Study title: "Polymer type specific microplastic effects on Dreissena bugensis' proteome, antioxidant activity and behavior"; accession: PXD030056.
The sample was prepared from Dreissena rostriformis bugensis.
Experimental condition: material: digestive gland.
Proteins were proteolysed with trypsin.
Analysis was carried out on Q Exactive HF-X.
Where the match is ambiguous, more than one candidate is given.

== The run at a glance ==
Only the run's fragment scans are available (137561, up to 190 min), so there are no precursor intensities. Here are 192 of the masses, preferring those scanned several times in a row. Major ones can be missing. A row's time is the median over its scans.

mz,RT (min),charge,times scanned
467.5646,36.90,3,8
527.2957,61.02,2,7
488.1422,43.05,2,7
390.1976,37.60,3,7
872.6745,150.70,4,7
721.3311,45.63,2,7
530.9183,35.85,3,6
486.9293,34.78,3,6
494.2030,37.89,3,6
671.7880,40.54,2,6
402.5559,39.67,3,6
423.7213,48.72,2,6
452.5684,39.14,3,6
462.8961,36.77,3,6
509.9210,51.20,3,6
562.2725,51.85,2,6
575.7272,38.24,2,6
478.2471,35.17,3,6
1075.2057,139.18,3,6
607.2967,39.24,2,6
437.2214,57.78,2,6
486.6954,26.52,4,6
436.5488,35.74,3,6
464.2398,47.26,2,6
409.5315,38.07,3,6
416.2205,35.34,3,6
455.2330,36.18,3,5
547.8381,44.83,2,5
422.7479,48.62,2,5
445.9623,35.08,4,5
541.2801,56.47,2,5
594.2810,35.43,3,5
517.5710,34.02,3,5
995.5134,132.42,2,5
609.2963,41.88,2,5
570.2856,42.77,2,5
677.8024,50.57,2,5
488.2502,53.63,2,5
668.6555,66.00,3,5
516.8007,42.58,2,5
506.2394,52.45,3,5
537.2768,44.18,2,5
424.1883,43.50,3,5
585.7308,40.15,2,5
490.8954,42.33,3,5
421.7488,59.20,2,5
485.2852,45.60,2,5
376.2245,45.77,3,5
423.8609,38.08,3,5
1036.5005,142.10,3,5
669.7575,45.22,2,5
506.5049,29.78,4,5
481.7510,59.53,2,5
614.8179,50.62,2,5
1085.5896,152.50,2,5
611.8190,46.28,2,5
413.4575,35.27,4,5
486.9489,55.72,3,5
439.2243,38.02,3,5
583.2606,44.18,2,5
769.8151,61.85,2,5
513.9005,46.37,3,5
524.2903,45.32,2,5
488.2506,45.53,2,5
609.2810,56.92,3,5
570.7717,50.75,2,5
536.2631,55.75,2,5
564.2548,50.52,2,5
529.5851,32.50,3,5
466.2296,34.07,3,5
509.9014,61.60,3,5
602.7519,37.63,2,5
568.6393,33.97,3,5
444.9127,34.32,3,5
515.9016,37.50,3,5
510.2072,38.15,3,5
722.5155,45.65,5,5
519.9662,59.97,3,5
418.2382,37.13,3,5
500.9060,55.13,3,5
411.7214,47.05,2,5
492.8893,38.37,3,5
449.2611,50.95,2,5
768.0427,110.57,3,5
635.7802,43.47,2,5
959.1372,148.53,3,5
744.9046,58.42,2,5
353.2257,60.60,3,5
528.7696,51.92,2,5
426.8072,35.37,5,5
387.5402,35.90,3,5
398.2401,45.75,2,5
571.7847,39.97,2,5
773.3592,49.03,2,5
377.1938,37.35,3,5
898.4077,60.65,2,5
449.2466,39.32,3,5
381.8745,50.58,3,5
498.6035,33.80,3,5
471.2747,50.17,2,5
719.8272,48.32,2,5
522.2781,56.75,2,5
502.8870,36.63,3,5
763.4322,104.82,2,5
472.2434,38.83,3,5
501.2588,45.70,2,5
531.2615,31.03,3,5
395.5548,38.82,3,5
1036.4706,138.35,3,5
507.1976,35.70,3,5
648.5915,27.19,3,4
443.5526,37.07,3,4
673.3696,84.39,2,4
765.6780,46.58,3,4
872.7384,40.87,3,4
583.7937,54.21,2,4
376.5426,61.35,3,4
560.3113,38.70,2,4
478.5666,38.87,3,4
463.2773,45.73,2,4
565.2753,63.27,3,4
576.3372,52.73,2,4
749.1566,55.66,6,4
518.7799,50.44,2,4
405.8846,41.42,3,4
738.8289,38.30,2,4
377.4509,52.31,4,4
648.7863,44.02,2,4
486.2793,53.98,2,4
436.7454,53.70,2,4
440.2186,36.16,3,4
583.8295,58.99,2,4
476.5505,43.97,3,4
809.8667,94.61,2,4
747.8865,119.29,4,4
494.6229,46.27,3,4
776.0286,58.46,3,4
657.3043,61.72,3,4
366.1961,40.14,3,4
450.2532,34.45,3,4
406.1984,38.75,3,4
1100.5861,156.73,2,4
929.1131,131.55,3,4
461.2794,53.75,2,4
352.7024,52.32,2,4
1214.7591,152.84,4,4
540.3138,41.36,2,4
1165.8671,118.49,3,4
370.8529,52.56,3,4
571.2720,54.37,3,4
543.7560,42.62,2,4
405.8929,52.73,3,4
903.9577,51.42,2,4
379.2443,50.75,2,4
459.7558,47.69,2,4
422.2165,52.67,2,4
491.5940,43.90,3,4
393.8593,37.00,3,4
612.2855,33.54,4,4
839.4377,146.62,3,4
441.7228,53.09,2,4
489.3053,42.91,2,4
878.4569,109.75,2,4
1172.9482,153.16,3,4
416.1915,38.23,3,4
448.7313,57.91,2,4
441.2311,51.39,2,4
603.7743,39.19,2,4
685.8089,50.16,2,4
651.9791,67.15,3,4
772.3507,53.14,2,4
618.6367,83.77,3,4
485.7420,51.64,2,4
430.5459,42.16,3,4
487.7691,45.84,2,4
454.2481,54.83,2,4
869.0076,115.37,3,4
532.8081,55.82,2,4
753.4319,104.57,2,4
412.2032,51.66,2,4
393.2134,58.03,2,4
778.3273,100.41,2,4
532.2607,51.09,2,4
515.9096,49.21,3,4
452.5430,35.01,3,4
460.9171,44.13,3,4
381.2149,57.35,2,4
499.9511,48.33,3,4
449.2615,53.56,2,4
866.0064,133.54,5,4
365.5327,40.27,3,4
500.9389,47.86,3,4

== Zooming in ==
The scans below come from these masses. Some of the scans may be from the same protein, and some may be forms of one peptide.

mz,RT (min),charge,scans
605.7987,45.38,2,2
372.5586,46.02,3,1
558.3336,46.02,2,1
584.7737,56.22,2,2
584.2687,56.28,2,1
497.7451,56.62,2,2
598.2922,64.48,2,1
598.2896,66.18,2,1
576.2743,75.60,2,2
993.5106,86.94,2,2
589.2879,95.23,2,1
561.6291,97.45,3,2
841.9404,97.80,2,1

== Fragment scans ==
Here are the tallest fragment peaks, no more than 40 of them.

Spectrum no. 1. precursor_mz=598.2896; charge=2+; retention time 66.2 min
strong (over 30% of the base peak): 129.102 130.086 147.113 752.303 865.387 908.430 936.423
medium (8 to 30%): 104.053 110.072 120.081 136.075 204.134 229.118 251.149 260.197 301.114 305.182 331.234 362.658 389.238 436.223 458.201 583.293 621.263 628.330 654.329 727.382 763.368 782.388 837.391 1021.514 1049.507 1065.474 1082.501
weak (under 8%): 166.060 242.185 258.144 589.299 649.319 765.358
Assigned peaks: 147.11 is y1 +K; 204.13 is y2 +G; 305.18 is y3 +T; 436.22 is y4 +M; 583.29 is y5 +F; 654.33 is y6 +A; 782.39 is y7 +Q; 1082.50 is y10 +N(deam)GQ; 229.12 is b2 +LN(deam); 129.10 is y1-H2O; 130.09 is y1-NH3; 765.36 is y7-NH3; 1065.47 is y10-NH3; 258.14 is a3; 301.11 is internal N(deam)GQ; 104.05 is imm(M); 120.08 is imm(F)
Best candidate: LN(deam)GQQAFMTGK
Estimated confidence: 99%
Protein: Peroxisomal multifunctional enzyme type 2 (DPMN_113046, A0A9D4KHP8, Dreissena polymorpha)

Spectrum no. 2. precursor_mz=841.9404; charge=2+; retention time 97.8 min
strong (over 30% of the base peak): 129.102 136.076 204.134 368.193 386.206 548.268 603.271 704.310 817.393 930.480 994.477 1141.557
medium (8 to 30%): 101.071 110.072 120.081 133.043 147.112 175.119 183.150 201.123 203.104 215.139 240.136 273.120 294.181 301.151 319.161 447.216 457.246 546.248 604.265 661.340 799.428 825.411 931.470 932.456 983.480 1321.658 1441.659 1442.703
Assigned peaks: 147.11 is y1 +K; 204.13 is y2 +G; 319.16 is y3 +D; 447.22 is y4 +Q; 548.27 is y5 +T; 661.34 is y6 +I; 994.48 is y9 +GFE; 1141.56 is y10 +F; 129.10 is y1-H2O; 301.15 is y3-H2O; 101.07 is imm(Q); 120.08 is imm(F)
Best candidate: KINSVFGFEITQDGK
Estimated confidence: 99%
Protein: Peroxisomal multifunctional enzyme type 2 (DPMN_113046, A0A9D4KHP8, Dreissena polymorpha)

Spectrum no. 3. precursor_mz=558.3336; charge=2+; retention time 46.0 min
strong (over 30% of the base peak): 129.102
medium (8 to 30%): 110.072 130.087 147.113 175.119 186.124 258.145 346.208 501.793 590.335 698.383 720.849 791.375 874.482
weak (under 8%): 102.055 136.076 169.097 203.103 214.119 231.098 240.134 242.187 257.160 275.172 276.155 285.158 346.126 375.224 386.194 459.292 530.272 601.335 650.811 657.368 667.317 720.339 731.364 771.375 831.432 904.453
Assigned peaks: 147.11 is y1 +K; 275.17 is y2 +Q; 346.21 is y3 +A; 459.29 is y4 +L; 590.34 is y5 +M; 874.48 is y8 +GNI; 501.79 is y9^2 +K; 242.19 is b2 +LK; 657.37 is b6; 129.10 is y1-H2O; 130.09 is y1-NH3; 257.16 is y2-H2O; 258.15 is y2-NH3; 285.16 is internal GNI
Best candidate: LKGNIMLAQK
Estimated confidence: 99%
Protein: Peroxisomal multifunctional enzyme type 2 (DPMN_113046, A0A9D4KHP8, Dreissena polymorpha)

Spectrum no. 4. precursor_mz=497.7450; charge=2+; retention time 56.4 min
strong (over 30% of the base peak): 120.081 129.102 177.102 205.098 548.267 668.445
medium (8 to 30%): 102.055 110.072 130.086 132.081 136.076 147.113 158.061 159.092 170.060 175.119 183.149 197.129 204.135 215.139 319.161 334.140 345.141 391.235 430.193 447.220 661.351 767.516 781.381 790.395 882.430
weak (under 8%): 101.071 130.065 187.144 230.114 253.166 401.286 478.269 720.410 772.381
Against scan 2, this peptide measures about 688.39 Da lighter. The peaks in common include that scan's y1, y2, y3 and y6.
Assigned peaks: 147.11 is y1 +K; 204.14 is y2 +G; 319.16 is y3 +D; 661.35 is y6 +ITQ; 790.40 is y7 +E; 205.10 is b2 +GF; 334.14 is b3 +E; 447.22 is b4 +I; 548.27 is b5 +T; 129.10 is y1-H2O; 130.09 is y1-NH3; 430.19 is y4-NH3; 772.38 is y7-H2O; 177.10 is a2; 187.14 is internal IT-CO; 197.13 is internal IT-H2O; 215.14 is internal IT; 230.11 is internal TQ; 345.14 is internal TQD; 101.07 is imm(Q); 102.06 is imm(E); 120.08 is imm(F)
Best candidate: GFEITQDGK
Estimated confidence: 99%
Protein: Peroxisomal multifunctional enzyme type 2 (DPMN_113046, A0A9D4KHP8, Dreissena polymorpha)

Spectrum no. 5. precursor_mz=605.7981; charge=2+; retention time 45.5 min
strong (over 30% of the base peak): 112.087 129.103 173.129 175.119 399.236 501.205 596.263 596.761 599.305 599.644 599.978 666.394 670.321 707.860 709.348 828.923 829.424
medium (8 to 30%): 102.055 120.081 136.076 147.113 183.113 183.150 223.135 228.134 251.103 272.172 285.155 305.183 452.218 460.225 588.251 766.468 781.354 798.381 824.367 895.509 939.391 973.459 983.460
Assigned peaks: 147.11 is y1 +K; 305.18 is y3 +TG; 452.22 is y4 +M(ox); 670.32 is y6 +AF; 798.38 is y7 +Q; 983.46 is y9 +GQ; 228.13 is b2 +LN; 285.16 is b3 +G; 129.10 is y1-H2O; 781.35 is y7-NH3; 120.08 is imm(F)
Best candidate: LNGQQAFM(ox)TGK
Estimated confidence: 99%
Protein: Peroxisomal multifunctional enzyme type 2 (DPMN_113046, A0A9D4KHP8, Dreissena polymorpha)

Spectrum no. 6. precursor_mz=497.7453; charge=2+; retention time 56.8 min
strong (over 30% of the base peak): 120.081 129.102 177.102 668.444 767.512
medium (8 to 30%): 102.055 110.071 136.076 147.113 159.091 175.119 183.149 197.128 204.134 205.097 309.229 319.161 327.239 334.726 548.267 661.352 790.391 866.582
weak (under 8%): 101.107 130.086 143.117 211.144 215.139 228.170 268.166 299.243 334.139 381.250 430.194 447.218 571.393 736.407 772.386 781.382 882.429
Same precursor as scan 4 and at about the same time. Shared peaks include scan 4's b3, b4, b5, y1, y2, y3, y6 and y7.
Assigned peaks: 147.11 is y1 +K; 204.13 is y2 +G; 319.16 is y3 +D; 661.35 is y6 +ITQ; 790.39 is y7 +E; 205.10 is b2 +GF; 334.14 is b3 +E; 447.22 is b4 +I; 548.27 is b5 +T; 129.10 is y1-H2O; 130.09 is y1-NH3; 430.19 is y4-NH3; 772.39 is y7-H2O; 177.10 is a2; 101.11 is imm(K); 102.06 is imm(E); 120.08 is imm(F)
Best candidate: GFEITQDGK
Estimated confidence: 99%
Protein: Peroxisomal multifunctional enzyme type 2 (DPMN_113046, A0A9D4KHP8, Dreissena polymorpha)

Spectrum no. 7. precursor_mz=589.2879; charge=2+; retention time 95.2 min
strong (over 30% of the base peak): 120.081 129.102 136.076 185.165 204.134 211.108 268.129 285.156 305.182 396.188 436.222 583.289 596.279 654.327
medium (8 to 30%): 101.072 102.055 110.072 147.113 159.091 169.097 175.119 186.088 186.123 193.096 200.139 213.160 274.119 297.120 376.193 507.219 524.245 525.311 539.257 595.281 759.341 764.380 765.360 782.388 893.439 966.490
Against scan 1, the neutral mass is about 18.00 Da lighter. The peaks in common include that scan's y1, y2, y3, y4, y5, y6 and y7.
Assigned peaks: 147.11 is y1 +K; 204.13 is y2 +G; 305.18 is y3 +T; 436.22 is y4 +M; 583.29 is y5 +F; 654.33 is y6 +A; 782.39 is y7 +Q; 211.11 is b2 +LN(-nh3); 268.13 is b3 +G; 396.19 is b4 +Q; 524.25 is b5 +Q; 595.28 is b6 +A; 129.10 is y1-H2O; 186.12 is y2-H2O; 764.38 is y7-H2O; 765.36 is y7-NH3; 193.10 is b2-H2O; 507.22 is b5-NH3; 186.09 is internal GQ; 101.07 is imm(Q); 120.08 is imm(F)
Best candidate: LN(-nh3)GQQAFMTGK
Estimated confidence: 65%
Other possibilities: LNGQ(-nh3)QAFMTGK, probability 5%
Same sequence; the site is what is uncertain.
Protein: Peroxisomal multifunctional enzyme type 2 (DPMN_113046, A0A9D4KHP8, Dreissena polymorpha), if the peptide is right

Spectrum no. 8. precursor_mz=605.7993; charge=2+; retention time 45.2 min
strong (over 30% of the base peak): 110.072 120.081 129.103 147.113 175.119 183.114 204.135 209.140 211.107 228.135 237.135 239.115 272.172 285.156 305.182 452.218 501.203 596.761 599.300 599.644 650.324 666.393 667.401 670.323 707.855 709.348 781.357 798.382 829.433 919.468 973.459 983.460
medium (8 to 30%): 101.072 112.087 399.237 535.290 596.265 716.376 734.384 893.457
The same precursor as scan 5 and at about the same time. Shared peaks include scan 5's b2, b3, y1, y3, y4, y6, y7 and y9.
Assigned peaks: 147.11 is y1 +K; 204.14 is y2 +G; 305.18 is y3 +T; 452.22 is y4 +M(ox); 670.32 is y6 +AF; 798.38 is y7 +Q; 983.46 is y9 +GQ; 228.14 is b2 +LN; 285.16 is b3 +G; 129.10 is y1-H2O; 535.29 is y5-CH4SO; 734.38 is y7-CH4SO; 781.36 is y7-NH3; 919.47 is y9-CH4SO; 211.11 is b2-NH3; 101.07 is imm(Q); 120.08 is imm(F)
Best candidate: LNGQQAFM(ox)TGK
Estimated confidence: 99%
Protein: Peroxisomal multifunctional enzyme type 2 (DPMN_113046, A0A9D4KHP8, Dreissena polymorpha)

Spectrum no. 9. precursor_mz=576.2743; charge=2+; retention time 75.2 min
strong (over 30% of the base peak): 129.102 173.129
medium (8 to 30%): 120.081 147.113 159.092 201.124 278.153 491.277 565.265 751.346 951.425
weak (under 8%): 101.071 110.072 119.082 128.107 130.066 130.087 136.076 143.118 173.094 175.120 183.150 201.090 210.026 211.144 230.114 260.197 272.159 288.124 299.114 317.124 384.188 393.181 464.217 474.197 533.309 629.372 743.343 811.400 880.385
Assigned peaks: 147.11 is y1 +K; 278.15 is y2 +M; 393.18 is y3 +D; 464.22 is y4 +A; 565.27 is y5 +T; 751.35 is y6 +W; 880.39 is y7 +E; 951.43 is y8 +A; 201.12 is b2 +TV; 272.16 is b3 +A; 129.10 is y1-H2O; 130.09 is y1-NH3; 173.13 is a2; 173.09 is internal TA; 474.20 is internal WTAD; 159.09 is imm(W)
Best candidate: TVAEWTADMK
Estimated confidence: 99%
Protein: Peroxisomal multifunctional enzyme type 2 (DPMN_113046, A0A9D4KHP8, Dreissena polymorpha)

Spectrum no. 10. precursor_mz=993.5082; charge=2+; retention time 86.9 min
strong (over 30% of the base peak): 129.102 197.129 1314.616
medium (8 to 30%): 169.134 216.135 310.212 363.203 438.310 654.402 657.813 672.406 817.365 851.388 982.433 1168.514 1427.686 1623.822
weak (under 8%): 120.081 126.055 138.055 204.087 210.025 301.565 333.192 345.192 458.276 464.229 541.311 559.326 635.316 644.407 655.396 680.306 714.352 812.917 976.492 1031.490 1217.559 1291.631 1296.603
Assigned peaks: 333.19 is y2 +WK; 464.23 is y3 +M; 680.31 is y5 +TD; 817.37 is y6 +H; 1031.49 is y8 +TI; 1217.56 is y10 +GE; 1314.62 is y11 +P; 657.81 is y11^2; 1427.69 is y12 +L; 714.35 is y12^2; 1623.82 is y14 +PV; 363.20 is b3 +FSK; 559.33 is b5 +PV; 672.41 is b6 +L; 129.10 is y1-H2O; 1296.60 is y11-H2O; 345.19 is b3-H2O; 541.31 is b5-H2O; 654.40 is b6-H2O; 169.13 is internal PV-CO; 197.13 is internal PV; 216.14 is internal SK; 310.21 is internal PVL; 438.31 is internal KPVL; 635.32 is internal PGETIH; 120.08 is imm(F)
Best candidate: FSKPVLPGETIHTDMWK
Estimated confidence: 99%
Protein: Peroxisomal multifunctional enzyme type 2 (DPMN_113046, A0A9D4KHP8, Dreissena polymorpha)

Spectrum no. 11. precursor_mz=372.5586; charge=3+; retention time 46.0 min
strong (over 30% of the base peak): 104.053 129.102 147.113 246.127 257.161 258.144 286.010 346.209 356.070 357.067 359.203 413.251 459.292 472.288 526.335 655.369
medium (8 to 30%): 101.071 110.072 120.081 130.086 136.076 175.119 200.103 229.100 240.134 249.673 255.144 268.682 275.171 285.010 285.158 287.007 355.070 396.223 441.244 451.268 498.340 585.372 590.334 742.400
Same neutral mass as scan 3, in a different charge state and at about the same time. Shared peaks include that scan's y1, y2, y3, y4 and y5.
Assigned peaks: 147.11 is y1 +K; 275.17 is y2 +Q; 346.21 is y3 +A; 459.29 is y4 +L; 590.33 is y5 +M; 413.25 is b4; 526.34 is b5 +I; 129.10 is y1-H2O; 130.09 is y1-NH3; 257.16 is y2-H2O; 258.14 is y2-NH3; 396.22 is b4-NH3; 498.34 is a5; 285.16 is internal GNI; 101.07 is imm(Q); 104.05 is imm(M)
Best candidate: LKGNIMLAQK
Estimated confidence: 99%
Protein: Peroxisomal multifunctional enzyme type 2 (DPMN_113046, A0A9D4KHP8, Dreissena polymorpha)

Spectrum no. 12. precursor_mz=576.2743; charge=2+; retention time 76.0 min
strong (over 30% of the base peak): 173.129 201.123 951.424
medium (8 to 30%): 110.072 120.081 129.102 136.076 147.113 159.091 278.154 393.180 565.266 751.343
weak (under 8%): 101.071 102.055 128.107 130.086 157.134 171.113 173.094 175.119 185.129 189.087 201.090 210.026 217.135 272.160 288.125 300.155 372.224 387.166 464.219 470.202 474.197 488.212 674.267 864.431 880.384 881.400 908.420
The same precursor as scan 9. Shared peaks include that scan's y1, y2, y3, y4, y5, y6, y7 and y8.
Assigned peaks: 147.11 is y1 +K; 278.15 is y2 +M; 393.18 is y3 +D; 464.22 is y4 +A; 565.27 is y5 +T; 751.34 is y6 +W; 880.38 is y7 +E; 951.42 is y8 +A; 201.12 is b2 +TV; 272.16 is b3 +A; 129.10 is y1-H2O; 130.09 is y1-NH3; 173.13 is a2; 171.11 is internal VA; 173.09 is internal TA; 300.16 is internal VAE; 387.17 is internal AEW; 474.20 is internal WTAD; 488.21 is internal AEWT; 102.06 is imm(E); 159.09 is imm(W)
Best candidate: TVAEWTADMK
Estimated confidence: 99%
Protein: Peroxisomal multifunctional enzyme type 2 (DPMN_113046, A0A9D4KHP8, Dreissena polymorpha)

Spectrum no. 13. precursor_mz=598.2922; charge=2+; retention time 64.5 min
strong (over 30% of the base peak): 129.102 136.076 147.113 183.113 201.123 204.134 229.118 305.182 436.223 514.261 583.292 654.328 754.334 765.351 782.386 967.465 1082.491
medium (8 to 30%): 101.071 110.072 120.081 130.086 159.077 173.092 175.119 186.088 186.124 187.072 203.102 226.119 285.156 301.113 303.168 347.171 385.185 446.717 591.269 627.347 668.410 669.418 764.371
Same precursor as scan 1, but 2 min earlier. Recurring here: that scan's y1, y2, y3, y4, y5, y6, y7 and y10.
Assigned peaks: 147.11 is y1 +K; 204.13 is y2 +G; 305.18 is y3 +T; 436.22 is y4 +M; 583.29 is y5 +F; 654.33 is y6 +A; 782.39 is y7 +Q; 967.47 is y9 +GQ; 1082.49 is y10 +N(deam); 229.12 is b2 +LN(deam); 129.10 is y1-H2O; 130.09 is y1-NH3; 186.12 is y2-H2O; 764.37 is y7-H2O; 446.72 is y8-H2O^2; 201.12 is a2; 159.08 is internal TG; 186.09 is internal GQ; 301.11 is internal N(deam)GQ; 347.17 is internal QAF; 385.19 is internal GQQA; 101.07 is imm(Q); 120.08 is imm(F)
Best candidate: LN(deam)GQQAFMTGK
Estimated confidence: 99%
Protein: Peroxisomal multifunctional enzyme type 2 (DPMN_113046, A0A9D4KHP8, Dreissena polymorpha)

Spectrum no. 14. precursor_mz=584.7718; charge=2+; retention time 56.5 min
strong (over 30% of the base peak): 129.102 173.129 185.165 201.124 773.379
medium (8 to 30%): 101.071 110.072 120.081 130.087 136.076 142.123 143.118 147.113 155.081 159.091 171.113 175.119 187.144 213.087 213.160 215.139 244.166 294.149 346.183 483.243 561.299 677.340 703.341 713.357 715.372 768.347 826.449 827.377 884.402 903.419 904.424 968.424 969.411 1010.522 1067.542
Assigned peaks: 147.11 is y1 +K; 294.15 is y2 +M(ox); 201.12 is b2 +TV; 129.10 is y1-H2O; 130.09 is y1-NH3; 703.34 is y6-CH4SO; 903.42 is y8-CH4SO; 173.13 is a2; 244.17 is a3; 159.09 is imm(W); 904.42 is y8-CH4SO M+1
Best candidate: TVAEWTADM(ox)K as its M+1 isotope
Estimated confidence: 45%
Protein: Peroxisomal multifunctional enzyme type 2 (DPMN_113046, A0A9D4KHP8, Dreissena polymorpha), if the peptide is right

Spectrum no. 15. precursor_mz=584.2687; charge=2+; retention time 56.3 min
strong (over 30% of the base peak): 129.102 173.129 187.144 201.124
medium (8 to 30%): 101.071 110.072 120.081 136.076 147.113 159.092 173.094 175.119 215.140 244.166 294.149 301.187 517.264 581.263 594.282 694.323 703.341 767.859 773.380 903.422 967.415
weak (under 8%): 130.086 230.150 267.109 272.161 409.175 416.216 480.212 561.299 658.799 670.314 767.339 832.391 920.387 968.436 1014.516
Against scan 9, this peptide measures about 15.99 Da heavier. Shared peaks include scan 9's b2, b3 and y1. Shifted by that mass: that scan's y2 to 294.15, y3 to 409.18, y4 to 480.21, y5 to 581.26, y6 to 767.34.
Assigned peaks: 147.11 is y1 +K; 294.15 is y2 +M(ox); 409.18 is y3 +D; 480.21 is y4 +A; 581.26 is y5 +T; 767.34 is y6 +W; 967.42 is y8 +AE; 201.12 is b2 +TV; 272.16 is b3 +A; 129.10 is y1-H2O; 130.09 is y1-NH3; 230.15 is y2-CH4SO; 416.22 is y4-CH4SO; 517.26 is y5-CH4SO; 703.34 is y6-CH4SO; 903.42 is y8-CH4SO; 670.31 is b6-H2O; 173.13 is a2; 244.17 is a3; 173.09 is internal TA; 159.09 is imm(W)
Best candidate: TVAEWTADM(ox)K
Estimated confidence: 99%
Protein: Peroxisomal multifunctional enzyme type 2 (DPMN_113046, A0A9D4KHP8, Dreissena polymorpha)

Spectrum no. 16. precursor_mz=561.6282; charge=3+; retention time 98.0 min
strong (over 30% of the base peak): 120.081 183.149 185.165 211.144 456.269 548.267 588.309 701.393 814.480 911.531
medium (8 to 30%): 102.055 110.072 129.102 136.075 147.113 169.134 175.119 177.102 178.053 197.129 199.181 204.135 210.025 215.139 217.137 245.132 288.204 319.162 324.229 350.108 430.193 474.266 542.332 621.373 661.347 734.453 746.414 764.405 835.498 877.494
Same neutral mass as scan 2, in a different charge state and at about the same time. The peaks in common include scan 2's y1, y2, y3, y5 and y6.
Assigned peaks: 147.11 is y1 +K; 204.14 is y2 +G; 319.16 is y3 +D; 548.27 is y5 +TQ; 661.35 is y6 +I; 542.33 is b5; 746.41 is b7 +FG; 129.10 is y1-H2O; 430.19 is y4-NH3; 102.06 is imm(E); 120.08 is imm(F)
Best candidate: KINSVFGFEITQDGK
Estimated confidence: 99%
Protein: Peroxisomal multifunctional enzyme type 2 (DPMN_113046, A0A9D4KHP8, Dreissena polymorpha)

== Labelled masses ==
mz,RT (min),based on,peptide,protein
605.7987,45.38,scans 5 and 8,LNGQQAFM(ox)TGK,Peroxisomal multifunctional enzyme type 2 (A0A9D4KHP8)
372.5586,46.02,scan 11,LKGNIMLAQK,Peroxisomal multifunctional enzyme type 2 (A0A9D4KHP8)
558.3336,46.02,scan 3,LKGNIMLAQK,Peroxisomal multifunctional enzyme type 2 (A0A9D4KHP8)
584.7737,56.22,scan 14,TVAEWTADM(ox)K as its M+1 isotope (only a guess),"Peroxisomal multifunctional enzyme type 2 (A0A9D4KHP8), if the peptide is right"
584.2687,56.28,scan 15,TVAEWTADM(ox)K,Peroxisomal multifunctional enzyme type 2 (A0A9D4KHP8)
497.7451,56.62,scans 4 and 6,GFEITQDGK,Peroxisomal multifunctional enzyme type 2 (A0A9D4KHP8)
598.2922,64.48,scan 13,LN(deam)GQQAFMTGK,Peroxisomal multifunctional enzyme type 2 (A0A9D4KHP8)
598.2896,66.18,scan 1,LN(deam)GQQAFMTGK,Peroxisomal multifunctional enzyme type 2 (A0A9D4KHP8)
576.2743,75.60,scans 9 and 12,TVAEWTADMK,Peroxisomal multifunctional enzyme type 2 (A0A9D4KHP8)
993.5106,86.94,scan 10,FSKPVLPGETIHTDMWK,Peroxisomal multifunctional enzyme type 2 (A0A9D4KHP8)
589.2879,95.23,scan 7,LN(-nh3)GQQAFMTGK (uncertain),"Peroxisomal multifunctional enzyme type 2 (A0A9D4KHP8), if the peptide is right"
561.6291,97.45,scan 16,KINSVFGFEITQDGK,Peroxisomal multifunctional enzyme type 2 (A0A9D4KHP8)
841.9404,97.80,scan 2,KINSVFGFEITQDGK,Peroxisomal multifunctional enzyme type 2 (A0A9D4KHP8)

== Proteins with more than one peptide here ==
- Scans 1, 2, 3, 4, 5, 6, 8, 9, 10, 11, 12, 13, 15 and 16: 6 peptides of Peroxisomal multifunctional enzyme type 2 (DPMN_113046, A0A9D4KHP8, Dreissena polymorpha). These scans cover residues 574-590, 658-682, 717-727 and 730-739 of its 750 residues. Scans 7 and 14 may belong here too.